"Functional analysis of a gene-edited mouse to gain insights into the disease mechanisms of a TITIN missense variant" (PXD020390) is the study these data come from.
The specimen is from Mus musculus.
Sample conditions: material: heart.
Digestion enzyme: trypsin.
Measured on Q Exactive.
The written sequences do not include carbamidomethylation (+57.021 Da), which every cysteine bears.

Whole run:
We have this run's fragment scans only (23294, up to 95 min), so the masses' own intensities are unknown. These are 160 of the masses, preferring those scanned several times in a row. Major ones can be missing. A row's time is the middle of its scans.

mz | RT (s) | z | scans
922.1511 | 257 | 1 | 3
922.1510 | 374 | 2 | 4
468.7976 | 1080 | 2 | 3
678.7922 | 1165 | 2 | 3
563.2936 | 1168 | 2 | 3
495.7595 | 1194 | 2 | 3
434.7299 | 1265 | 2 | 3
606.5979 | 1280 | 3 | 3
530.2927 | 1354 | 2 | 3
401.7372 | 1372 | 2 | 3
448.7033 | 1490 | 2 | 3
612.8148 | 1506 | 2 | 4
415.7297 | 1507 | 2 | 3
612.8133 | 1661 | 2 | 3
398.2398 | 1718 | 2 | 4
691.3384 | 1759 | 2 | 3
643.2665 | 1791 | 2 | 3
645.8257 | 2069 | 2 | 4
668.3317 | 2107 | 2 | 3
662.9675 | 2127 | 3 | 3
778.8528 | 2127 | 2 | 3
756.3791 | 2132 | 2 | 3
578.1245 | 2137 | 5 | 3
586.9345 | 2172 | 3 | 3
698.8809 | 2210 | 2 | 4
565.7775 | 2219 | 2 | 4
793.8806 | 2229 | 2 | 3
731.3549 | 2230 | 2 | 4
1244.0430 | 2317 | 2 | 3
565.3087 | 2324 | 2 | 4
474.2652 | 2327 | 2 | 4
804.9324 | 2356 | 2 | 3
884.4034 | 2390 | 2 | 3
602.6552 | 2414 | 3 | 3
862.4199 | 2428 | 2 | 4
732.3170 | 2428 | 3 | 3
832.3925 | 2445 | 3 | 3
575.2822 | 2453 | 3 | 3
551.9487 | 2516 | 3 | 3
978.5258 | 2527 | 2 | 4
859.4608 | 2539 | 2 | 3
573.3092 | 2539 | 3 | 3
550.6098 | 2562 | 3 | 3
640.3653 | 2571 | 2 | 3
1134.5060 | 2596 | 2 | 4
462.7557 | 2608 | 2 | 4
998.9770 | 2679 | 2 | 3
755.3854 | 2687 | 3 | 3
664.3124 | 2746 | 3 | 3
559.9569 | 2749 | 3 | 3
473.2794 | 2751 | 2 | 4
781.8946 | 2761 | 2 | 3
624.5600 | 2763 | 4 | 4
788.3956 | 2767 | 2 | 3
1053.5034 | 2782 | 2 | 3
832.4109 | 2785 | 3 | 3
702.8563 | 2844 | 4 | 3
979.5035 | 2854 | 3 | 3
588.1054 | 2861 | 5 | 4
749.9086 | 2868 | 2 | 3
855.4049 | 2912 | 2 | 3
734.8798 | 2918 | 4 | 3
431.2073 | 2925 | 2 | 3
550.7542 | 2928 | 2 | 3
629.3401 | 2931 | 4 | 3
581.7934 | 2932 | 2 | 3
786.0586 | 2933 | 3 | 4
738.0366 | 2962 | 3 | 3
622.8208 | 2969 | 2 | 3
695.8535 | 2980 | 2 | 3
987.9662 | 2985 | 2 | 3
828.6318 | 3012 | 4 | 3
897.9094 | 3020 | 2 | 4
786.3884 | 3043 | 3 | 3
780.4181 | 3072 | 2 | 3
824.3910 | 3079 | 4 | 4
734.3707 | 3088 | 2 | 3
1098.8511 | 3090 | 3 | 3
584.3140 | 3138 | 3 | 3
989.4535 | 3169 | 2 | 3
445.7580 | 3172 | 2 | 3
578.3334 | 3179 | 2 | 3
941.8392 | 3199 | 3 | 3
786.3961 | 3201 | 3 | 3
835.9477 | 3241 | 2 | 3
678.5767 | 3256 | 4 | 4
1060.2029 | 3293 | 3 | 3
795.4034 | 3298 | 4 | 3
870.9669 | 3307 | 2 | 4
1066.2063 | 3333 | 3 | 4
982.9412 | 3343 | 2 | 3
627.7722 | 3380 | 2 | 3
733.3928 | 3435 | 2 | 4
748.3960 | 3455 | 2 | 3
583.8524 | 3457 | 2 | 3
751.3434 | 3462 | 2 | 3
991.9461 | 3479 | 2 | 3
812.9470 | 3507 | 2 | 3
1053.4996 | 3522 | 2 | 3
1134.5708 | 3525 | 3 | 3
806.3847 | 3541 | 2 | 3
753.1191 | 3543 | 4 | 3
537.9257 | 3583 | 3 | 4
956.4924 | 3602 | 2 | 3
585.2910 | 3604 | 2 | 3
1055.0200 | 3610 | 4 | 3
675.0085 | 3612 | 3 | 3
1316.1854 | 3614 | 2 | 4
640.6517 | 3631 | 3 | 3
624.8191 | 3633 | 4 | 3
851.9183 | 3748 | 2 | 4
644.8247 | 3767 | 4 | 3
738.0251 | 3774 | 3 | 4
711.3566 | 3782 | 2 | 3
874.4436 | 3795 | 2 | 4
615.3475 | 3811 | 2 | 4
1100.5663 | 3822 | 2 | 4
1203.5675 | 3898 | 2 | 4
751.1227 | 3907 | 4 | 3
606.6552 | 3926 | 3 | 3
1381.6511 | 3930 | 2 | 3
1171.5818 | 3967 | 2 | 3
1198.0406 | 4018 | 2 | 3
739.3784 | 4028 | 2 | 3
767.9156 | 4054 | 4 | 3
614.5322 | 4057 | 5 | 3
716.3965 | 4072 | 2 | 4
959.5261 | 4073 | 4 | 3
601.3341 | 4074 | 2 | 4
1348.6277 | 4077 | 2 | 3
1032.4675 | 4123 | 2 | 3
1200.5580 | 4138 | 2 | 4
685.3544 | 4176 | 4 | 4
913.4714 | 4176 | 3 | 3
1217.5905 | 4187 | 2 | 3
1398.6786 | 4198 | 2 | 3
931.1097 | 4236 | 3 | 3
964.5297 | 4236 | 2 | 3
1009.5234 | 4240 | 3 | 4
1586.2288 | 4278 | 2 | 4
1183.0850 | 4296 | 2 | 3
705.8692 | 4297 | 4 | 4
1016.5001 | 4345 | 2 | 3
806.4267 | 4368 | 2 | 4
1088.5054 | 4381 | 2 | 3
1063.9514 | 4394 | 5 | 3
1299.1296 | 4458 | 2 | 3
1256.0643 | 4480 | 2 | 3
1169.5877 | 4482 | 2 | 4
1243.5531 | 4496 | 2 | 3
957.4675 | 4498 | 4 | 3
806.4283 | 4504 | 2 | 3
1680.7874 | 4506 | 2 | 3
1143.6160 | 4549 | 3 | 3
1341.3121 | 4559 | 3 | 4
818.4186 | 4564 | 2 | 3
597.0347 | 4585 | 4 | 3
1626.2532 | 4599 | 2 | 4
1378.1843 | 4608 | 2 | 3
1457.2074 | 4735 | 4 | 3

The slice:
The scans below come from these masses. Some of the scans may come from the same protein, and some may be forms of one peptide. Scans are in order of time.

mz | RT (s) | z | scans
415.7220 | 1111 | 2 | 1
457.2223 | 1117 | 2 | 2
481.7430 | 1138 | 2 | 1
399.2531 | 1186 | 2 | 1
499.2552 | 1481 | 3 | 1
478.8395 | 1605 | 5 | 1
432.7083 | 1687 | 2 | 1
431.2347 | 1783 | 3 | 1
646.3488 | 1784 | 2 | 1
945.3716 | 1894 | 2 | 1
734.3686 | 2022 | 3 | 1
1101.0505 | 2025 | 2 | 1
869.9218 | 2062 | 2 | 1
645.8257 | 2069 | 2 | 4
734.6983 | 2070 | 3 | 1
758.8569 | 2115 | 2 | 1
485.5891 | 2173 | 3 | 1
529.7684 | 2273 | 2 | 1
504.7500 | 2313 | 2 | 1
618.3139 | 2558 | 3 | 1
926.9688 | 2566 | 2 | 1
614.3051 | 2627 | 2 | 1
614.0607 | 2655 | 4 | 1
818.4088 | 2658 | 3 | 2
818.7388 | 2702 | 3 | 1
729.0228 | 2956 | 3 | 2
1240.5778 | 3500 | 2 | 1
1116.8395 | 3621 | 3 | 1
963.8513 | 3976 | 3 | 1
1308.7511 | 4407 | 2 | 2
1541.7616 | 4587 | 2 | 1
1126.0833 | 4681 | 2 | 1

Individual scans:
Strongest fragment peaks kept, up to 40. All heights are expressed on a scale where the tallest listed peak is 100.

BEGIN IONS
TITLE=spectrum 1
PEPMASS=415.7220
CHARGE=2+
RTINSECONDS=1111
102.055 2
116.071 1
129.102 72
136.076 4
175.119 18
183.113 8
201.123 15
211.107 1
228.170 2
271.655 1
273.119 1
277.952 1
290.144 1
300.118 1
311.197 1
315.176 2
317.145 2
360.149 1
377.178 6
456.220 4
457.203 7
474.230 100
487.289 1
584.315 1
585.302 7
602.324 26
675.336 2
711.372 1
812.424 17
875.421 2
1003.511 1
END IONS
Fragment matches:
y1+: 175.12
y2+: 290.14
y3+: 377.18
y4+: 474.23
y5+: 602.32
y2-NH3+: 273.12
y3-NH3+: 360.15
y4-H2O+: 456.22
y4-NH3+: 457.20
y5-H2O+: 584.32
y5-NH3+: 585.30
b2-H2O+: 211.11
a1+: 102.06
a2+: 201.12
internal VK: 228.17
internal PSD: 300.12
Best hit: EVKPSDR
Certainty: 99%
Protein: Titin (Ttn, A2ASS6)

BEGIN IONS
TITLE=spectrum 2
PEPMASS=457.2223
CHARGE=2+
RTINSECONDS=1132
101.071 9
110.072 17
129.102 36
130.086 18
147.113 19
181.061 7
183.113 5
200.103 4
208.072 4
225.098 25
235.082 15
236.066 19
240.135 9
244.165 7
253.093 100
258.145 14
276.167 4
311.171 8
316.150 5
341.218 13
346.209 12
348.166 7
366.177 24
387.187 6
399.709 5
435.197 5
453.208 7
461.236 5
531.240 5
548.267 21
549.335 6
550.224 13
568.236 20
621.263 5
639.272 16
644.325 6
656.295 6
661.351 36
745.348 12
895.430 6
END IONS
Fragment matches:
y1+: 147.11
y3+: 346.21
y4+: 461.24
y5+: 548.27
y6+: 661.35
y7++: 399.71
b2+: 253.09
b3+: 366.18
b4+: 453.21
b5+: 568.24
b6+: 639.27
y1-H2O+: 129.10
y1-NH3+: 130.09
y2-NH3+: 258.15
y5-NH3+: 531.24
y6-NH3+: 644.33
b2-H2O+: 235.08
b3-H2O+: 348.17
b4-H2O+: 435.20
b5-H2O+: 550.22
b6-H2O+: 621.26
a2+: 225.10
internal AQ: 200.10
internal LSD: 316.15
internal LSDA: 387.19
imm(Q): 101.07
imm(H): 110.07
Best hit: DHLSDAQK
Certainty: 99%
Protein: Titin (Ttn, A2ASS6)

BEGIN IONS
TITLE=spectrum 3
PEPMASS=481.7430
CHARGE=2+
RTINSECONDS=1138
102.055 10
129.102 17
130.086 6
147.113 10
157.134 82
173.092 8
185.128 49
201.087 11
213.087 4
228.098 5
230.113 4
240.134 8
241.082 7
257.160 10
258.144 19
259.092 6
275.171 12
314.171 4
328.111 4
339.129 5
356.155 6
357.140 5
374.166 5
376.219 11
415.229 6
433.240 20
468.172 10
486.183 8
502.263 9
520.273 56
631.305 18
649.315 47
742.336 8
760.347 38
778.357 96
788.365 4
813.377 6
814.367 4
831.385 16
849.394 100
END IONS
Fragment matches:
y1+: 147.11
y2+: 275.17
y3+: 376.22
y4+: 433.24
y5+: 520.27
y6+: 649.32
y7+: 778.36
y8+: 849.39
b2+: 185.13
b3+: 314.17
y1-H2O+: 129.10
y1-NH3+: 130.09
y2-H2O+: 257.16
y2-NH3+: 258.14
y4-H2O+: 415.23
y5-H2O+: 502.26
y6-H2O+: 631.31
y7-H2O+: 760.35
y8-H2O+: 831.39
a2+: 157.13
internal AE-CO: 173.09
internal AE: 201.09
internal TQ: 230.11
internal EE-H2O: 241.08
internal EE: 259.09
internal SGTQ: 374.17
imm(E): 102.06
Best hit: LAEESGTQK
Certainty: 99%
Protein: Titin (Ttn, A2ASS6)

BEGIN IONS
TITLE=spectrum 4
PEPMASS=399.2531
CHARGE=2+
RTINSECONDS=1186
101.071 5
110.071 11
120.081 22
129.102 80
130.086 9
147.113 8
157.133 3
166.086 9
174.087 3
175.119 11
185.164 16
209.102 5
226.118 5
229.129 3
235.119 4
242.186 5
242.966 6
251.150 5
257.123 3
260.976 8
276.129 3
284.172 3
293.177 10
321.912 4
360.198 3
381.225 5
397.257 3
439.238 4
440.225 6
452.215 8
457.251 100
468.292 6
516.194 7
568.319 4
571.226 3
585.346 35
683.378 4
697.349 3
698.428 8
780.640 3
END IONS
Fragment matches:
y1+: 175.12
y3+: 360.20
y4+: 457.25
y4++: 229.13
y5+: 585.35
y5++: 293.18
y6+: 698.43
y4-H2O+: 439.24
y4-NH3+: 440.23
y5-NH3+: 568.32
a2+: 185.16
internal PQ: 226.12
internal LK: 242.19
imm(Q): 101.07
Best hit: VLKPQGR
Certainty: 99%
Protein: Titin (Ttn, A2ASS6)

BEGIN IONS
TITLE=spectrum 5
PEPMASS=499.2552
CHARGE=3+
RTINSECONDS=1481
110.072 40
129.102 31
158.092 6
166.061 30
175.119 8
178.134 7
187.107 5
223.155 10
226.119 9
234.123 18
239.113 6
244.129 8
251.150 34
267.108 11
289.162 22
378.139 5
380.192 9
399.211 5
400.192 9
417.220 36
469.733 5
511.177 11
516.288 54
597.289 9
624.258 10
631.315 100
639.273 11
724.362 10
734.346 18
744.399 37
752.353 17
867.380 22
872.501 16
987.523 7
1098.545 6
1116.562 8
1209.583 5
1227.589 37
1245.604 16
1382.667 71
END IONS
Fragment matches:
y1+: 175.12
y3+: 289.16
y4+: 417.22
y5+: 516.29
y6+: 631.32
y7+: 744.40
y8+: 872.50
y9+: 987.52
y10+: 1116.56
y11+: 1245.60
y12+: 1382.67
b2+: 251.15
b3+: 380.19
b5+: 624.26
b6+: 752.35
y1-NH3+: 158.09
y4-H2O+: 399.21
y4-NH3+: 400.19
y10-H2O+: 1098.55
y11-H2O+: 1227.59
b6-H2O+: 734.35
a2+: 223.16
a6+: 724.36
internal HE-CO: 239.11
internal DK: 244.13
internal HE: 267.11
internal HEED: 511.18
imm(H): 110.07
Best hit: IHEEDKIDVQGGR
Certainty: 99%
Protein: Titin (Ttn, A2ASS6)

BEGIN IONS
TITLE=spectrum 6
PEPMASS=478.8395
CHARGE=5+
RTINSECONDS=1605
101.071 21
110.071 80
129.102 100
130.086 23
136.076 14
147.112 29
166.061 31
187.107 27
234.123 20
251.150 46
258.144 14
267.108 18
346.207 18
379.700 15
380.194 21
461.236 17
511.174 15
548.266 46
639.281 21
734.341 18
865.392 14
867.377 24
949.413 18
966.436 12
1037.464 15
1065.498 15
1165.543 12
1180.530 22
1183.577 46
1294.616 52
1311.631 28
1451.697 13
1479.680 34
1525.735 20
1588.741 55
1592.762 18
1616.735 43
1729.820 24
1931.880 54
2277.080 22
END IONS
Relative to scan 5, this peptide measures about 894.42 Da heavier. Recurring here: scan 5's b2+ and b3+. Moved by the same mass: scan 5's y3+ to 1183.58 (y11+ here), y4+ to 1311.63 (y12+ here), y6+ to 1525.74 (y14+ here), y12+ to 2277.08 (y20+ here).
Fragment matches:
y1+: 147.11
y3+: 346.21
y4+: 461.24
y5+: 548.27
y11+: 1183.58
y12+: 1311.63
y14+: 1525.74
y20+: 2277.08
b2+: 251.15
b3+: 380.19
b14+: 1592.76
b15+: 1729.82
y1-H2O+: 129.10
y1-NH3+: 130.09
y2-NH3+: 258.14
y12-NH3+: 1294.62
b6-H2O+: 734.34
internal HE: 267.11
internal HEED: 511.17
imm(Q): 101.07
imm(H): 110.07
Best hit: IHEEDKIDVQGGRDHLSDAQK
Certainty: 99%
Protein: Titin (Ttn, A2ASS6)

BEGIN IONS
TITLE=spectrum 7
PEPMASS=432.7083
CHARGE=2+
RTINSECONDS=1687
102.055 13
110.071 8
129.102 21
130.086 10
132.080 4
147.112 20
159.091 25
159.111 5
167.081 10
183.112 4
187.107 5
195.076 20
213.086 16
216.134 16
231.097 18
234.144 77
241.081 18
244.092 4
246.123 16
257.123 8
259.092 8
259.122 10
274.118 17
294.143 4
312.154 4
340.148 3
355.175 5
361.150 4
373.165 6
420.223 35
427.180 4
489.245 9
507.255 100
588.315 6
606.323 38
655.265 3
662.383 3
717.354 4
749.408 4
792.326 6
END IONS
Fragment matches:
y1+: 147.11
y2+: 234.14
y3+: 420.22
y4+: 507.26
y5+: 606.32
b2+: 259.09
y1-H2O+: 129.10
y1-NH3+: 130.09
y2-H2O+: 216.13
y4-H2O+: 489.25
y5-H2O+: 588.32
y6-H2O+: 717.35
b2-H2O+: 241.08
b3-H2O+: 340.15
b4-H2O+: 427.18
a1+: 102.06
a2+: 231.10
internal VS-CO: 159.11
internal VS: 187.11
internal SW-CO: 246.12
internal SW: 274.12
internal SWS: 361.15
imm(W): 159.09
Best hit: EEVSWSK
Certainty: 99%
Protein: Titin (Ttn, A2ASS6) (or a close relative)

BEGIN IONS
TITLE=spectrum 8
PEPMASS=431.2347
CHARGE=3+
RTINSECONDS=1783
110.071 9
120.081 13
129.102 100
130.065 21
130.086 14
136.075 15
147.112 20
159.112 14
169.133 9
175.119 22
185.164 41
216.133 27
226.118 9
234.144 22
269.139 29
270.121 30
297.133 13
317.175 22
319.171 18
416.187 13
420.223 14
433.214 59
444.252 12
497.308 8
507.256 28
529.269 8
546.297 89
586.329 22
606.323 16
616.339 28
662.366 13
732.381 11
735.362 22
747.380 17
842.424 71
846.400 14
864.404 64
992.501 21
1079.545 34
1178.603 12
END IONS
Relative to scan 7, the neutral mass is about 427.28 Da heavier. Recurring here: that scan's y1+, y2+, y3+, y4+ and y5+.
Fragment matches:
y1+: 147.11
y2+: 234.14
y3+: 420.22
y4+: 507.26
y5+: 606.32
y6+: 735.36
y7+: 864.40
y8+: 992.50
y10+: 1178.60
y1-H2O+: 129.10
y1-NH3+: 130.09
y2-H2O+: 216.13
y7-H2O+: 846.40
a2+: 185.16
Best hit: LVSKEEVSWSK
Certainty: 99%
Protein: Titin (Ttn, A2ASS6)

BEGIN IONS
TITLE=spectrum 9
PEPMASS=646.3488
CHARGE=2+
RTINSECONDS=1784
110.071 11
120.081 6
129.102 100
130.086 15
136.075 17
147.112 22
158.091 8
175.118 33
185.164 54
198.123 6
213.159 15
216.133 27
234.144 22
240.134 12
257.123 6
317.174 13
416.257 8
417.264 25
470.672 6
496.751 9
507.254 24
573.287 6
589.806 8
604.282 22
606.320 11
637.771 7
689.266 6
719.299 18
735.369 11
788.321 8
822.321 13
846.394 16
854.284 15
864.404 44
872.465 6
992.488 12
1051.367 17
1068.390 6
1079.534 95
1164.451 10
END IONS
Same neutral mass as scan 8, in a different charge state and at about the same time. Shared peaks include that scan's y1+, y2+, y4+, y5+, y6+, y7+ and y8+.
Fragment matches:
y1+: 147.11
y2+: 234.14
y4+: 507.25
y5+: 606.32
y6+: 735.37
y7+: 864.40
y8+: 992.49
y8++: 496.75
y9+: 1079.53
y10++: 589.81
b2+: 213.16
b8+: 872.47
b10++: 573.29
y1-H2O+: 129.10
y1-NH3+: 130.09
y2-H2O+: 216.13
y7-H2O+: 846.39
a2+: 185.16
Best hit: LVSKEEVSWSK
Certainty: 99%
Protein: Titin (Ttn, A2ASS6)

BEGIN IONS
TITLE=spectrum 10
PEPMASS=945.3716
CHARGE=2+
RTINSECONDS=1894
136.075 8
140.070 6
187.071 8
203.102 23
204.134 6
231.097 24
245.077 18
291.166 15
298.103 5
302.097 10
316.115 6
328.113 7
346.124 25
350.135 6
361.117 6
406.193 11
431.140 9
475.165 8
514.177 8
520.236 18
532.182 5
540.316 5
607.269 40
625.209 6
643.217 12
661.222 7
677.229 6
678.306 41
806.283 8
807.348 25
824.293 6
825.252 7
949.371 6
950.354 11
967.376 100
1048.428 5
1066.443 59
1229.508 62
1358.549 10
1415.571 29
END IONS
Fragment matches:
y2+: 204.13
y3+: 291.17
y4+: 406.19
y5+: 520.24
y6+: 607.27
y7+: 678.31
y8+: 807.35
y9+: 967.38
y10+: 1066.44
y11+: 1229.51
y12+: 1358.55
y13+: 1415.57
b2+: 231.10
b3+: 346.12
b4+: 475.17
b7+: 824.29
y9-H2O+: 949.37
y9-NH3+: 950.35
y10-H2O+: 1048.43
b3-H2O+: 328.11
b5-H2O+: 514.18
b6-H2O+: 643.22
b7-H2O+: 806.28
a2+: 203.10
internal EG: 187.07
internal ED: 245.08
internal EGE-H2O: 298.10
internal DEG: 302.10
internal EGE: 316.12
internal GEY: 350.14
internal CEA: 361.12
internal EDEG: 431.14
imm(Y): 136.08
Best hit: TEDEGEYVCEASNDSGK
Certainty: 99%
Protein: Titin (Ttn, A2ASS6)

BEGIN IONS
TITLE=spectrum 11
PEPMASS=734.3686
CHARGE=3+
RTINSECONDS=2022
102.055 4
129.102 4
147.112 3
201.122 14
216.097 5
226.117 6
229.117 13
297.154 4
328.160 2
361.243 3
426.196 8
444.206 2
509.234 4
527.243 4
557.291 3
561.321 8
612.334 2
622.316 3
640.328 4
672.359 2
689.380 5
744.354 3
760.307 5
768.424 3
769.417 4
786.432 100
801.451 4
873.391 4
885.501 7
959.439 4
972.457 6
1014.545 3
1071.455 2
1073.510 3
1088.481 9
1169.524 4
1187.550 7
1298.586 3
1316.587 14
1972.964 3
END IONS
Fragment matches:
y1+: 147.11
y3+: 361.24
y5+: 561.32
y6+: 689.38
y7+: 786.43
y8+: 885.50
y9+: 1014.55
y18+: 1972.96
b2+: 229.12
b4+: 444.21
b5+: 557.29
b9+: 972.46
b10+: 1073.51
b11+: 1187.55
b12+: 1316.59
y1-H2O+: 129.10
y6-NH3+: 672.36
y7-H2O+: 768.42
b4-H2O+: 426.20
b12-H2O+: 1298.59
a2+: 201.12
internal SQ: 216.10
internal PQ: 226.12
internal PQA: 297.15
internal PQAET: 527.24
internal PQAETL: 640.33
imm(E): 102.06
Best hit: VESQLKDGDTNEVPQAETLK
Certainty: 99%
Protein: Titin (Ttn, A2ASS6)

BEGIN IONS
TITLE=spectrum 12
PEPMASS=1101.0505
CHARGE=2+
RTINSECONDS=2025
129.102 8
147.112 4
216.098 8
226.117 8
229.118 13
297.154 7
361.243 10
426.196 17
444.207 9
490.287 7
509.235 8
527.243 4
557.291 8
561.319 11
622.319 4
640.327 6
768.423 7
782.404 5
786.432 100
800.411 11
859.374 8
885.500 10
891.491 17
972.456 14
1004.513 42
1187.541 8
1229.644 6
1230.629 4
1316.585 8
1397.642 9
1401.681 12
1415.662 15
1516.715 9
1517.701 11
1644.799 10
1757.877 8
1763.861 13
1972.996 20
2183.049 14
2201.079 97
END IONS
The same neutral mass as scan 11, in a different charge state and at about the same time. Recurring here: that scan's b11+, b12+, y1+, y3+, y5+, y7+, y8+ and y18+.
Fragment matches:
y1+: 147.11
y3+: 361.24
y4+: 490.29
y5+: 561.32
y7+: 786.43
y8+: 885.50
y11+: 1229.64
y13+: 1401.68
y14+: 1516.72
y15+: 1644.80
y16+: 1757.88
y18+: 1973.00
b2+: 229.12
b4+: 444.21
b5+: 557.29
b7+: 800.41
b9+: 972.46
b11+: 1187.54
b12+: 1316.59
b13+: 1415.66
y1-H2O+: 129.10
y7-H2O+: 768.42
b4-H2O+: 426.20
b7-H2O+: 782.40
b13-H2O+: 1397.64
parent+: 2201.08
internal SQ: 216.10
internal PQ: 226.12
internal PQA: 297.15
internal PQAET: 527.24
internal PQAETL: 640.33
Best hit: VESQLKDGDTNEVPQAETLK
Certainty: 99%
Protein: Titin (Ttn, A2ASS6)

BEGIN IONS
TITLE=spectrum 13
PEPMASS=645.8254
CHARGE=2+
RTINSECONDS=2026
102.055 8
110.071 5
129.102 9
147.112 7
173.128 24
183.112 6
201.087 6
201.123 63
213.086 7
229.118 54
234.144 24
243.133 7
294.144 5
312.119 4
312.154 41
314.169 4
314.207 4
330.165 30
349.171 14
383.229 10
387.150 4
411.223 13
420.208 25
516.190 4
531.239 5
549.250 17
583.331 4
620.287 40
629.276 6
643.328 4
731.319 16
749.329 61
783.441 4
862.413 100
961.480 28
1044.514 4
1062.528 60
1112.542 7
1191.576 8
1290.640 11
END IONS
Fragment matches:
y1+: 147.11
y2+: 234.14
y3+: 349.17
y4+: 420.21
y5+: 549.25
y6+: 620.29
y7+: 749.33
y8+: 862.41
y9+: 961.48
y10+: 1062.53
y11+: 1191.58
b2+: 229.12
b3+: 330.17
y1-H2O+: 129.10
y5-H2O+: 531.24
y7-H2O+: 731.32
y10-H2O+: 1044.51
b3-H2O+: 312.15
b4-H2O+: 411.22
a2+: 201.12
parent+: 1290.64
internal EA: 201.09
internal IE: 243.13
internal IEA: 314.17
internal TVI: 314.21
internal AEAD: 387.15
imm(E): 102.06
Best hit: VETVIEAEADSK
Certainty: 99%
Protein: Titin (Ttn, A2ASS6)

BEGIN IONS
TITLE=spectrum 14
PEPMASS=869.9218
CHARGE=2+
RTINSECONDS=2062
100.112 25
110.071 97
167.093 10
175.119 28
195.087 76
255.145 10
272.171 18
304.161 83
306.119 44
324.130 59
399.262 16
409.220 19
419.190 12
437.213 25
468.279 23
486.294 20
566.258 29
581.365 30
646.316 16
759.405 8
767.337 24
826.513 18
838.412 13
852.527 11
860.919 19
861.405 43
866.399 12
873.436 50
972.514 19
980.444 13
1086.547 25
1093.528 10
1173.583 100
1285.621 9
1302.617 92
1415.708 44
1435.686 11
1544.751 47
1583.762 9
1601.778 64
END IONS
Fragment matches:
y1+: 175.12
y2+: 304.16
y3+: 419.19
y5+: 646.32
y6+: 759.41
y7+: 873.44
y8+: 972.51
y9+: 1086.55
y10+: 1173.58
y11+: 1302.62
y12+: 1415.71
y13+: 1544.75
y14+: 1601.78
b2+: 195.09
b3+: 324.13
b4+: 437.21
b5+: 566.26
b7+: 767.34
b8+: 866.40
b9+: 980.44
b10+: 1093.53
b13+: 1435.69
y14-H2O+: 1583.76
b3-H2O+: 306.12
a2+: 167.09
a4+: 409.22
parent-H2O++: 860.92
parent-NH3++: 861.41
imm(H): 110.07
Best hit: HGEIESNVNLQVDER
Certainty: 99%
Protein: Titin (Ttn, A2ASS6)

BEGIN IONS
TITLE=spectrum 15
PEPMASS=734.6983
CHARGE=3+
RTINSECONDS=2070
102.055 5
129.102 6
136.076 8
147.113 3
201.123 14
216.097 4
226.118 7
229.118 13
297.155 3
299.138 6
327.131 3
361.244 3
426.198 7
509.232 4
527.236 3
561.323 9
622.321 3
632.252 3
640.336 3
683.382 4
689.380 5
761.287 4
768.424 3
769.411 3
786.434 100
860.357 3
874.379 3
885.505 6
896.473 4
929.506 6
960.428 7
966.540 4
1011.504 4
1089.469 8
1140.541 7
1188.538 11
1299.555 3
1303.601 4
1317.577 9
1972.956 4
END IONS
Relative to scan 12, the neutral mass is about 0.99 Da heavier. Shared peaks include scan 12's b2+, y1+, y3+, y5+, y7+ and y8+. Shifted by that mass: that scan's b11+ to 1188.54, b12+ to 1317.58.
Fragment matches:
y1+: 147.11
y3+: 361.24
y5+: 561.32
y6+: 689.38
y7+: 786.43
y8+: 885.51
b2+: 229.12
b11+: 1188.54
b12+: 1317.58
y1-H2O+: 129.10
y7-H2O+: 768.42
y7-NH3+: 769.41
b4-H2O+: 426.20
a2+: 201.12
internal SQ: 216.10
internal PQ: 226.12
internal PQA: 297.16
imm(E): 102.06
Best hit: VESQLKDGDTN(+0.98)EVPQAETLK
Certainty: 80%
Next best: other, probability 20%
Protein: Titin (Ttn, A2ASS6), if the peptide is right

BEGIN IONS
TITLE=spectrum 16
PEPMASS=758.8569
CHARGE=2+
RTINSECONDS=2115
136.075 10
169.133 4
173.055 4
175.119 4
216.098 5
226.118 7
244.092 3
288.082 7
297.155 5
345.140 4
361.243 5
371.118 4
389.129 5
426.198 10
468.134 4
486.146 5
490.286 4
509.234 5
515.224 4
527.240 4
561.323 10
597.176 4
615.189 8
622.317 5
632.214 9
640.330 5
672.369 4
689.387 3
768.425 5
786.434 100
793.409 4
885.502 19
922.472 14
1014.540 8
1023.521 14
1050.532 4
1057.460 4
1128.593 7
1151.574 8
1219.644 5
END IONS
Against scan 11, this peptide measures about 684.38 Da lighter. Recurring here: scan 11's y3+, y5+, y6+, y7+, y8+ and y9+. Moved by the same mass: that scan's b10+ to 389.13 (b4+ here), b12+ to 632.21 (b6+ here).
Fragment matches:
y3+: 361.24
y4+: 490.29
y5+: 561.32
y6+: 689.39
y7+: 786.43
y8+: 885.50
y9+: 1014.54
y10+: 1128.59
b2+: 173.06
b3+: 288.08
b4+: 389.13
b6+: 632.21
y7-H2O+: 768.43
b4-H2O+: 371.12
b5-NH3+: 486.15
b6-NH3+: 615.19
internal TN: 216.10
internal PQ: 226.12
internal NE: 244.09
internal PQA: 297.16
internal TNE: 345.14
internal PQAE: 426.20
internal PQAETL: 640.33
Best hit: DGDTNEVPQAETLK
Certainty: 99%
Protein: Titin (Ttn, A2ASS6)

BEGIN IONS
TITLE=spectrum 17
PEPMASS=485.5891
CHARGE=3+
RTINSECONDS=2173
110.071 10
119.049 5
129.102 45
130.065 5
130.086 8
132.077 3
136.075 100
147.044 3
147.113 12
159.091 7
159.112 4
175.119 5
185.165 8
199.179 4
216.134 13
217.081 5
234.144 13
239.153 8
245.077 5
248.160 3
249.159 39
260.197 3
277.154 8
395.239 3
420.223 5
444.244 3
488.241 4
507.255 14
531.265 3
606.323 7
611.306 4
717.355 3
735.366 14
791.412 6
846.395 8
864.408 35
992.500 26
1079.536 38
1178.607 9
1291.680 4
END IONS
Against scan 9, the neutral mass is about 163.06 Da heavier. The peaks in common include that scan's y1+, y2+, y4+, y5+, y6+, y7+, y8+ and y9+.
Fragment matches:
y1+: 147.11
y2+: 234.14
y3+: 420.22
y4+: 507.26
y5+: 606.32
y6+: 735.37
y7+: 864.41
y8+: 992.50
y9+: 1079.54
y10+: 1178.61
y11+: 1291.68
b2+: 277.15
b10++: 611.31
y1-H2O+: 129.10
y1-NH3+: 130.09
y2-H2O+: 216.13
y6-H2O+: 717.36
y7-H2O+: 846.40
y8-NH3++: 488.24
y9-H2O++: 531.27
a2+: 249.16
internal VSKE: 444.24
imm(Y): 136.08
imm(W): 159.09
Best hit: YLVSKEEVSWSK
Certainty: 99%
Protein: Titin (Ttn, A2ASS6)

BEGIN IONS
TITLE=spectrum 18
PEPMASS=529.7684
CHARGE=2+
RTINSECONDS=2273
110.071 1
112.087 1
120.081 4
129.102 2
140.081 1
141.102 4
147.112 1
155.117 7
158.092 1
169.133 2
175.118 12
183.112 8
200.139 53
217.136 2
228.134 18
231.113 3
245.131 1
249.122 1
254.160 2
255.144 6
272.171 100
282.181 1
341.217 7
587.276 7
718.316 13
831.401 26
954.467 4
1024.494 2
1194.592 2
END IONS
Fragment matches:
y1+: 175.12
y2+: 272.17
y5+: 587.28
y6+: 718.32
y7+: 831.40
b2+: 228.13
b3+: 341.22
y1-NH3+: 158.09
y2-H2O+: 254.16
y2-NH3+: 255.14
a2+: 200.14
internal LM-CO: 217.14
internal LM: 245.13
imm(R-NH3): 112.09
Best hit: NILMAEDPR
Certainty: 99%
Protein: Titin (Ttn, A2ASS6)

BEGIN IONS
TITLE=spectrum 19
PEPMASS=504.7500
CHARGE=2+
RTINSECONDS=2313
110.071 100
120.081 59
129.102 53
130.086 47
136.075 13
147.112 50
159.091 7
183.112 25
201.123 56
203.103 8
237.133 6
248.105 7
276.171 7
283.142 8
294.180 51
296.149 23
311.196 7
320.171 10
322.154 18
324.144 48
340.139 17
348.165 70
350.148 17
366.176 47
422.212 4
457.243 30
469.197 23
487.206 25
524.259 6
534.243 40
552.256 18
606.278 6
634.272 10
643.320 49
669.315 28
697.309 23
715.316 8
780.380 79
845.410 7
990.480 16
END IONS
Fragment matches:
y1+: 147.11
y2+: 294.18
y3+: 457.24
y4+: 643.32
y5+: 780.38
b3+: 366.18
b4+: 552.26
b5+: 715.32
y1-H2O+: 129.10
y1-NH3+: 130.09
y2-H2O+: 276.17
b3-H2O+: 348.17
b4-H2O+: 534.24
b5-H2O+: 697.31
a2+: 201.12
a4+: 524.26
internal VH: 237.13
internal HW-CO: 296.15
internal WY-CO: 322.15
internal HW: 324.14
internal WY: 350.15
internal HWY: 487.21
internal HWYF: 634.27
imm(H): 110.07
imm(F): 120.08
imm(Y): 136.08
imm(W): 159.09
Best hit: EVHWYFK
Certainty: 99%
Protein: Titin (Ttn, A2ASS6)

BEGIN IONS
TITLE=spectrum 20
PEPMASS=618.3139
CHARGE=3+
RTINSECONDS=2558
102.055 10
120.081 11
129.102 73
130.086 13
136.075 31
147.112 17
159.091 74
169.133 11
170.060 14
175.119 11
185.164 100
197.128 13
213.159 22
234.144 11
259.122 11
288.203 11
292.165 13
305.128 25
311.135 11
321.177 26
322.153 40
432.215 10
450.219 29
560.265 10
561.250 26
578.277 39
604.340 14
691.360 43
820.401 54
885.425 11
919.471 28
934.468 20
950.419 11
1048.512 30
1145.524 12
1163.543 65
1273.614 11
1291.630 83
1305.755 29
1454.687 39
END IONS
Fragment matches:
y1+: 147.11
y2+: 234.14
y3+: 321.18
y4+: 450.22
y5+: 578.28
y6+: 691.36
y7+: 820.40
y8+: 919.47
y9+: 1048.51
y10+: 1163.54
y11+: 1291.63
y12+: 1454.69
b2+: 213.16
b7+: 934.47
y1-H2O+: 129.10
y1-NH3+: 130.09
y5-H2O+: 560.27
y5-NH3+: 561.25
y10-H2O+: 1145.52
y11-H2O+: 1273.61
a2+: 185.16
internal YK: 292.17
imm(E): 102.06
imm(Y): 136.08
imm(W): 159.09
Best hit: VLWYKDEVEIQESSK
Certainty: 99%
Protein: Titin (Ttn, A2ASS6)

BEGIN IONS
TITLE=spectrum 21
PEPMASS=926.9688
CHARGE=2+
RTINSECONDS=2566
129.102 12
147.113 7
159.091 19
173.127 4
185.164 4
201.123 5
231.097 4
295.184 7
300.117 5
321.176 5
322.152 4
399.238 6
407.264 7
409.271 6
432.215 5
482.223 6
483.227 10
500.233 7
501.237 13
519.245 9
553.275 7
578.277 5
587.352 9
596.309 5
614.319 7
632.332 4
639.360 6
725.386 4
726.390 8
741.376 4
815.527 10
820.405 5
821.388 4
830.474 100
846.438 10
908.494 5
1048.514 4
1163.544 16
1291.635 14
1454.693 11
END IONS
Same neutral mass as scan 20, in a different charge state and at about the same time. Recurring here: that scan's y1+, y3+, y5+, y7+, y9+, y10+, y11+ and y12+.
Fragment matches:
y1+: 147.11
y3+: 321.18
y5+: 578.28
y7+: 820.41
y9+: 1048.51
y10+: 1163.54
y11+: 1291.64
y12+: 1454.69
b3+: 399.24
y1-H2O+: 129.10
a2+: 185.16
internal EIQE: 500.23
imm(W): 159.09
Best hit: VLWYKDEVEIQESSK
Certainty: 99%
Protein: Titin (Ttn, A2ASS6)

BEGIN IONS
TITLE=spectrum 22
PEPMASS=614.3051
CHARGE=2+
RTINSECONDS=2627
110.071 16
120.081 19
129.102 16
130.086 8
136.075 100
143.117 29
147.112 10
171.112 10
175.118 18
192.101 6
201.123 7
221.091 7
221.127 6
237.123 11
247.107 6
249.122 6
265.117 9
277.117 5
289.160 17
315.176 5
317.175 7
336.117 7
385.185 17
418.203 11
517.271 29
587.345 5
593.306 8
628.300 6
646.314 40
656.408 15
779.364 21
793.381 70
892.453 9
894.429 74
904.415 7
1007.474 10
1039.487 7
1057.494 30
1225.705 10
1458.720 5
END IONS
Fragment matches:
y1+: 175.12
y2+: 289.16
y3+: 418.20
y4+: 517.27
y5+: 646.31
y6+: 793.38
y7+: 894.43
y8+: 1057.49
b2+: 171.11
y5-H2O+: 628.30
y8-H2O+: 1039.49
a2+: 143.12
internal TF-CO: 221.13
internal YT-CO: 237.12
internal YT-H2O: 247.11
internal TF: 249.12
internal YT: 265.12
internal FE: 277.12
imm(F): 120.08
imm(Y): 136.08
Best hit: GLYTFEVENR
Certainty: 99%
Protein: Titin (Ttn, A2ASS6)

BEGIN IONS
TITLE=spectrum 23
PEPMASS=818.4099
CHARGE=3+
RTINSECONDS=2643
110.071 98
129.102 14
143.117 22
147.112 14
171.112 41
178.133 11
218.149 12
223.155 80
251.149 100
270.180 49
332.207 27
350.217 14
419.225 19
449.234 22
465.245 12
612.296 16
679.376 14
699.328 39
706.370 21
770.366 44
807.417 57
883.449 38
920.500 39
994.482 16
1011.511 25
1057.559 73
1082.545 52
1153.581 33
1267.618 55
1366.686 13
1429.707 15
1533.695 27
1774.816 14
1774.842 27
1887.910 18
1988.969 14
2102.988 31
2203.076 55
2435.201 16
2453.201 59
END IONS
Fragment matches:
y1+: 147.11
y2+: 218.15
y4+: 419.23
y7+: 706.37
y8+: 807.42
y9+: 920.50
y10+: 1057.56
y17+: 1774.84
y18+: 1887.91
y19+: 1988.97
y21+: 2203.08
b2+: 251.15
b3+: 350.22
b4+: 465.25
b6+: 679.38
y1-H2O+: 129.10
b3-H2O+: 332.21
a2+: 223.16
parent+: 2453.20
imm(H): 110.07
Best hit: HLVDTISEEGDTVHLTSSISNAK
Certainty: 99%
Protein: Titin (Ttn, A2ASS6)
Likely also present: AVVVNAAQLASYSQSK, 2+, precursor 818.44. Ions: b2+ 171.11, b3+ 270.18, y4+ 449.23, y5+ 612.30, y6+ 699.33, y7+ 770.37, y8+ 883.45, y9+ 1011.51, y10+ 1082.55, y11+ 1153.58, y12+ 1267.62, y13+ 1366.69

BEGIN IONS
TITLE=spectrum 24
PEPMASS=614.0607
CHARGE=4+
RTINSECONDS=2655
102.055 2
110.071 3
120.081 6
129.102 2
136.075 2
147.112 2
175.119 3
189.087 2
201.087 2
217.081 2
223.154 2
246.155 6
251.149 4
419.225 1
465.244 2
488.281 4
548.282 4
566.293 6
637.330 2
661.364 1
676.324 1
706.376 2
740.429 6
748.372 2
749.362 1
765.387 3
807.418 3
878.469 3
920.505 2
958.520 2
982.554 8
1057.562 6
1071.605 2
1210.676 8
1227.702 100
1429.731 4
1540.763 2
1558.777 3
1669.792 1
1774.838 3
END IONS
The same neutral mass as scan 23, in a different charge state and at about the same time. Recurring here: scan 23's b4+, y1+, y4+, y7+, y8+, y9+, y10+ and y17+.
Fragment matches:
y1+: 147.11
y4+: 419.23
y7+: 706.38
y8+: 807.42
y9+: 920.51
y10+: 1057.56
y14+: 1429.73
y15+: 1558.78
y17+: 1774.84
b2+: 251.15
b4+: 465.24
b5+: 566.29
y1-H2O+: 129.10
y15-H2O+: 1540.76
y16-H2O+: 1669.79
b5-H2O+: 548.28
b6-H2O+: 661.36
a2+: 223.15
imm(E): 102.06
imm(H): 110.07
Best hit: HLVDTISEEGDTVHLTSSISNAK
Certainty: 99%
Protein: Titin (Ttn, A2ASS6)
Likely also present: RLLIEDLEAR, 2+, precursor 614.36. Ions: y1+ 175.12, y2+ 246.16, y4+ 488.28, b6+ 740.43, y8+ 958.52, b8+ 982.55, y9+ 1071.61

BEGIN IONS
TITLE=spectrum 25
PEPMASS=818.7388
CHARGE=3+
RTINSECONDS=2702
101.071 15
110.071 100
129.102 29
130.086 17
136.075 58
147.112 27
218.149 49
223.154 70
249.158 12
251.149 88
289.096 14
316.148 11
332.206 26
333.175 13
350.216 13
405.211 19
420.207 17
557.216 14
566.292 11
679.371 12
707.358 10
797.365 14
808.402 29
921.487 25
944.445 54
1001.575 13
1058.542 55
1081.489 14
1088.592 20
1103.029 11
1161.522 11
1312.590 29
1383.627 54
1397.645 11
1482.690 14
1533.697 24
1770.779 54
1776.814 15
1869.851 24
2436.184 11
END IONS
Against scan 24, the neutral mass is about 0.98 Da heavier. Shared peaks include that scan's b2+, b5+ and y1+. Shifted by that mass: scan 24's y4+ to 420.21, y7+ to 707.36, y8+ to 808.40, y9+ to 921.49, y10+ to 1058.54.
Fragment matches:
y1+: 147.11
y2+: 218.15
y3+: 333.18
y4+: 420.21
y7+: 707.36
y8+: 808.40
y9+: 921.49
y10+: 1058.54
b2+: 251.15
b3+: 350.22
b5+: 566.29
b6+: 679.37
y1-H2O+: 129.10
y1-NH3+: 130.09
y3-NH3+: 316.15
b3-H2O+: 332.21
a2+: 223.15
imm(H): 110.07
Best hit: HLVDTISEEGDTVHLTSSISN(+0.98)AK
Certainty: 99%
Protein: Titin (Ttn, A2ASS6)

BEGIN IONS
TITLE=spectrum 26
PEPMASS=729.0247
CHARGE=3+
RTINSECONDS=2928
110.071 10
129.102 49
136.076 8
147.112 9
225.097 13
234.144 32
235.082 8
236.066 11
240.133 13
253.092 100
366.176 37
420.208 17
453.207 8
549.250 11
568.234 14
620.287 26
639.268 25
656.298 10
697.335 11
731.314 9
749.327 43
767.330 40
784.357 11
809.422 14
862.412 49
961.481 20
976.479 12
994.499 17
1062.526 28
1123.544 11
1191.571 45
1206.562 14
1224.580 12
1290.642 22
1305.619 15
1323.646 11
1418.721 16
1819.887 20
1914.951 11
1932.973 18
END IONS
Relative to scan 13, the neutral mass is about 894.42 Da heavier. The peaks in common include that scan's y4+, y5+, y6+, y7+, y8+, y9+, y10+ and y11+. Moved by the same mass: that scan's b2+ to 1123.54 (b10+ here), b3+ to 1224.58 (b11+ here).
Fragment matches:
y1+: 147.11
y2+: 234.14
y4+: 420.21
y5+: 549.25
y6+: 620.29
y7+: 749.33
y8+: 862.41
y9+: 961.48
y10+: 1062.53
y11+: 1191.57
y12+: 1290.64
y13+: 1418.72
y15++: 809.42
y17+: 1819.89
y18+: 1932.97
b2+: 253.09
b3+: 366.18
b4+: 453.21
b5+: 568.23
b6+: 639.27
b7+: 767.33
b9+: 994.50
b10+: 1123.54
b11+: 1224.58
b12+: 1323.65
y1-H2O+: 129.10
y7-H2O+: 731.31
y18-H2O+: 1914.95
b2-H2O+: 235.08
b11-H2O+: 1206.56
a2+: 225.10
imm(H): 110.07
Best hit: DHLSDAQKVETVIEAEADSK
Certainty: 99%
Protein: Titin (Ttn, A2ASS6)

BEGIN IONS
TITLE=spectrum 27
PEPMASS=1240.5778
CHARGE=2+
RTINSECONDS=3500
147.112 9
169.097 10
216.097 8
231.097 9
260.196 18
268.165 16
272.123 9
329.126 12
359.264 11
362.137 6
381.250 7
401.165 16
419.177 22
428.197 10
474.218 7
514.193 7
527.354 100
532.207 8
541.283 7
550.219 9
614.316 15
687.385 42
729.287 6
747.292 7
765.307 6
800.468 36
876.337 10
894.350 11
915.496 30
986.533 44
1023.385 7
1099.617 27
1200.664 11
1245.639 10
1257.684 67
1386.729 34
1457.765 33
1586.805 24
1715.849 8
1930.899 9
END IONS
Fragment matches:
y1+: 147.11
y2+: 260.20
y3+: 359.26
y5+: 527.35
y6+: 687.39
y7+: 800.47
y8+: 915.50
y9+: 986.53
y10+: 1099.62
y11+: 1200.66
y12+: 1257.68
y13+: 1386.73
y14+: 1457.77
y15+: 1586.81
y16+: 1715.85
b4+: 419.18
b5+: 550.22
b7+: 765.31
b8+: 894.35
b9+: 1023.39
b3-H2O+: 272.12
b4-H2O+: 401.17
b5-H2O+: 532.21
b7-H2O+: 747.29
b8-H2O+: 876.34
internal PA: 169.10
internal SQ: 216.10
internal TE: 231.10
internal PAV: 268.17
internal CPA: 329.13
internal TEM: 362.14
internal PAVL: 381.25
internal CPAV: 428.20
Best hit: TSTEMSQEEAEGTLADLCPAVLK
Certainty: 99%
Protein: Titin (Ttn, A2ASS6)

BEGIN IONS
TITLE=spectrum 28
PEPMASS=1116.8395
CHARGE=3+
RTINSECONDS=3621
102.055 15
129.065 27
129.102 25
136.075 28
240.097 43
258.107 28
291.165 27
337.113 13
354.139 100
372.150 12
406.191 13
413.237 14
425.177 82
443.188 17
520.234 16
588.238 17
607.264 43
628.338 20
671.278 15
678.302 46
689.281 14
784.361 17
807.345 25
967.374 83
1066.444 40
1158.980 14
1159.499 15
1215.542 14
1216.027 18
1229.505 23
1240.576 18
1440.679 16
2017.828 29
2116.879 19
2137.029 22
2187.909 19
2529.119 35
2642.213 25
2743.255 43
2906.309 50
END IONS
Against scan 10, this peptide measures about 1458.77 Da heavier. The peaks in common include that scan's y4+, y5+, y6+, y7+, y8+, y9+, y10+ and y11+.
Fragment matches:
y3+: 291.17
y4+: 406.19
y5+: 520.23
y6+: 607.26
y7+: 678.30
y8+: 807.35
y9+: 967.37
y10+: 1066.44
y11+: 1229.51
y18+: 2017.83
y19+: 2116.88
y20+: 2187.91
y21++: 1158.98
y23+: 2529.12
y24+: 2642.21
y25+: 2743.26
y26+: 2906.31
b2+: 258.11
b3+: 372.15
b4+: 443.19
y1-H2O+: 129.10
b2-H2O+: 240.10
b3-H2O+: 354.14
b4-H2O+: 425.18
b5-H2O+: 588.24
b6-H2O+: 689.28
a1+: 102.06
internal VIEA: 413.24
imm(Y): 136.08
Best hit: EQNAYTLVIEAVKTEDEGEYVCEASNDSGK
Certainty: 99%
Protein: Titin (Ttn, A2ASS6)

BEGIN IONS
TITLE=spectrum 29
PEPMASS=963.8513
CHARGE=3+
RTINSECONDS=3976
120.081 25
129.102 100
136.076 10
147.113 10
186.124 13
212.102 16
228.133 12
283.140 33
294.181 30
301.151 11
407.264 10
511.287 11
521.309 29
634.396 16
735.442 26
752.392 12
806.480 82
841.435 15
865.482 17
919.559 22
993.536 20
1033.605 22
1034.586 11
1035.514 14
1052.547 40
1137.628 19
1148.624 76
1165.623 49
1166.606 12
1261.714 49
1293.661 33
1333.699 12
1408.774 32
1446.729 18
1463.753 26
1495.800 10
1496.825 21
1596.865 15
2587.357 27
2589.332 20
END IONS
Fragment matches:
y1+: 147.11
y2+: 294.18
y3+: 407.26
y4+: 521.31
y5+: 634.40
y6+: 735.44
y7+: 806.48
y8+: 919.56
y9+: 1033.61
y10+: 1148.62
y11+: 1261.71
y12+: 1408.77
y13+: 1495.80
y14+: 1596.87
b3+: 301.15
b5+: 511.29
b8+: 841.44
b10+: 1052.55
b11+: 1165.62
b12+: 1293.66
y1-H2O+: 129.10
b3-H2O+: 283.14
b10-NH3+: 1035.51
b14-H2O+: 1463.75
a11+: 1137.63
internal GK: 186.12
internal PN: 212.10
internal NI: 228.13
imm(F): 120.08
Best hit: DGKPLKDSPNIQTSFLDNIATLNIFK
Certainty: 99%
Protein: Titin (Ttn, A2ASS6)

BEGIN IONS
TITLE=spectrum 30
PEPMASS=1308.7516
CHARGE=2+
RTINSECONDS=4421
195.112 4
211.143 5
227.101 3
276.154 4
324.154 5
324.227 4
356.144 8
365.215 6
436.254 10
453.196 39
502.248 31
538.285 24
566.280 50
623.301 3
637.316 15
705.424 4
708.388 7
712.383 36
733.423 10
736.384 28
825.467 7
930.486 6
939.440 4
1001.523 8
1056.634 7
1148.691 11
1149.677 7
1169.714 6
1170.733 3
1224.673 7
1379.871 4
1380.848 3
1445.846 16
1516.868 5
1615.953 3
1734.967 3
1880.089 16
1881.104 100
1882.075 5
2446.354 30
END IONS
Fragment matches:
y2+: 276.15
y4+: 502.25
y6+: 712.38
y7+: 825.47
y10+: 1148.69
y13+: 1445.85
y15+: 1615.95
y18+: 1881.10
y23+: 2446.35
b4+: 365.22
b6+: 623.30
b7+: 736.38
b9+: 930.49
b10+: 1001.52
a7+: 708.39
internal PP: 195.11
internal IP: 211.14
internal PE: 227.10
internal PPE: 324.15
internal IPL: 324.23
internal PEE: 356.14
internal PPAVA: 436.25
internal PPEE: 453.20
internal PPEEI: 566.28
Best hit: AVPPEEIPPAVAPSIPLLLPLPEEK
Certainty: 99%
Protein: Titin (Ttn, A2ASS6)

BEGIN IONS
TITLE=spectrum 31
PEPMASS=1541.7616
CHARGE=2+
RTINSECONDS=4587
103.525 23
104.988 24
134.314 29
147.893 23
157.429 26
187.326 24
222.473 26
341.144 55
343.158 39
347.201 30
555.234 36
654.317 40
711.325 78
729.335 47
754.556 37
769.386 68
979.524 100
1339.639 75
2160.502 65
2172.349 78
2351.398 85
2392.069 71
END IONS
Fragment matches:
y6+: 769.39
y8+: 979.52
y12+: 1339.64
b3+: 343.16
b7+: 729.34
b5-H2O+: 555.23
b7-H2O+: 711.33
Best hit: DVQETVGLPVVFECAVSGSEPISVSWYK
Certainty: 60%
Next best: other, probability 40%
Protein: Titin (Ttn, A2ASS6), if the peptide is right

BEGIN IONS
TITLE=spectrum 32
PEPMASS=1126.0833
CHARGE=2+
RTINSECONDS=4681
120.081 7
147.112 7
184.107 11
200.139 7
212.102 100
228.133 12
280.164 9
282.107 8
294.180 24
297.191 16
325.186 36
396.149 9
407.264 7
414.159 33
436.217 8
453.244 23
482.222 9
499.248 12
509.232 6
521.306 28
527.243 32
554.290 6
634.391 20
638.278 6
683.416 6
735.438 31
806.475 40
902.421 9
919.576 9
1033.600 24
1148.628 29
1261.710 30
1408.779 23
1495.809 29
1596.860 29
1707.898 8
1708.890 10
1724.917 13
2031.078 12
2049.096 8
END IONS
Compared with scan 29, the neutral mass is about 638.38 Da lighter. Shared peaks include that scan's y6+, y7+, y9+, y10+, y11+, y12+, y13+ and y14+. Moved by the same mass: scan 29's b10+ to 414.16 (b4+ here), b11+ to 527.24 (b5+ here).
Fragment matches:
y1+: 147.11
y2+: 294.18
y3+: 407.26
y4+: 521.31
y5+: 634.39
y6+: 735.44
y7+: 806.48
y9+: 1033.60
y10+: 1148.63
y11+: 1261.71
y12+: 1408.78
y13+: 1495.81
y14+: 1596.86
y15+: 1724.92
y18+: 2049.10
b4+: 414.16
b5+: 527.24
y15-NH3+: 1707.90
y18-H2O+: 2031.08
b3-H2O+: 282.11
b4-H2O+: 396.15
b5-H2O+: 509.23
b6-NH3+: 638.28
a5+: 499.25
internal PN-CO: 184.11
internal NI-CO: 200.14
internal PN: 212.10
internal NI: 228.13
internal PNI: 325.19
internal PNIQ: 453.24
internal PNIQT: 554.29
imm(F): 120.08
y15-NH3+ isotope: 1708.89
Best hit: DSPNIQTSFLDNIATLNIFK
Certainty: 99%
Protein: Titin (Ttn, A2ASS6)

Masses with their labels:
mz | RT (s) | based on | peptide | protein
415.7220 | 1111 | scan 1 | EVKPSDR | Ttn
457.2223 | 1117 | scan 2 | DHLSDAQK | Ttn
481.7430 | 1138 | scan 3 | LAEESGTQK | Ttn
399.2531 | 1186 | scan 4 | VLKPQGR | Ttn
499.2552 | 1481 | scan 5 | IHEEDKIDVQGGR | Ttn
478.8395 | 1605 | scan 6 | IHEEDKIDVQGGRDHLSDAQK | Ttn
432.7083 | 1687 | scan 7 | EEVSWSK | Ttn (or a close relative)
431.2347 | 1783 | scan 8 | LVSKEEVSWSK | Ttn
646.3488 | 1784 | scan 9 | LVSKEEVSWSK | Ttn
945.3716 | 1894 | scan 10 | TEDEGEYVCEASNDSGK | Ttn
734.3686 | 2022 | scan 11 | VESQLKDGDTNEVPQAETLK | Ttn
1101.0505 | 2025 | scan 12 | VESQLKDGDTNEVPQAETLK | Ttn
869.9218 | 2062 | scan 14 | HGEIESNVNLQVDER | Ttn
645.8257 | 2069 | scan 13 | VETVIEAEADSK | Ttn
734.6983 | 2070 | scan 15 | VESQLKDGDTN(+0.98)EVPQAETLK (uncertain) | Ttn, if the peptide is right
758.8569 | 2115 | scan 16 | DGDTNEVPQAETLK | Ttn
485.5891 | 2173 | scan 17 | YLVSKEEVSWSK | Ttn
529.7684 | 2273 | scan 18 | NILMAEDPR | Ttn
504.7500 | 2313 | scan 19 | EVHWYFK | Ttn
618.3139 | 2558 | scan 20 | VLWYKDEVEIQESSK | Ttn
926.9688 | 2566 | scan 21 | VLWYKDEVEIQESSK | Ttn
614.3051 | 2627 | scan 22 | GLYTFEVENR | Ttn
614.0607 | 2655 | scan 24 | HLVDTISEEGDTVHLTSSISNAK | Ttn
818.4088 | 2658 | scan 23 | HLVDTISEEGDTVHLTSSISNAK | Ttn
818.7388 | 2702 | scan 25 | HLVDTISEEGDTVHLTSSISN(+0.98)AK | Ttn
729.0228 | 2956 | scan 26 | DHLSDAQKVETVIEAEADSK | Ttn
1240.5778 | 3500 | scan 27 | TSTEMSQEEAEGTLADLCPAVLK | Ttn
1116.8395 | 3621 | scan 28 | EQNAYTLVIEAVKTEDEGEYVCEASNDSGK | Ttn
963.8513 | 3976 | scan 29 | DGKPLKDSPNIQTSFLDNIATLNIFK | Ttn
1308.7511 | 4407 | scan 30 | AVPPEEIPPAVAPSIPLLLPLPEEK | Ttn
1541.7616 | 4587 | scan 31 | DVQETVGLPVVFECAVSGSEPISVSWYK (uncertain) | Ttn, if the peptide is right
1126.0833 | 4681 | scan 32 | DSPNIQTSFLDNIATLNIFK | Ttn

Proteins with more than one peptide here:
- Scans 1, 2, 3, 4, 5, 6, 7, 8, 9, 10, 11, 12, 13, 14, 16, 17, 18, 19, 20, 21, 22, 23, 24, 25, 26, 27, 28, 29, 30 and 32: 25 peptides of Titin (Ttn, A2ASS6). These scans cover residues 4150-4285, 4300-4329, 7601-7610, 8225-8239, 8981-9006, 9273-9279, 9421-9435, 9671-9677 and 9839-9863 of its 35213 residues. 1 of the peptides could also come from a close relative. Scans 15 and 31 may belong here too.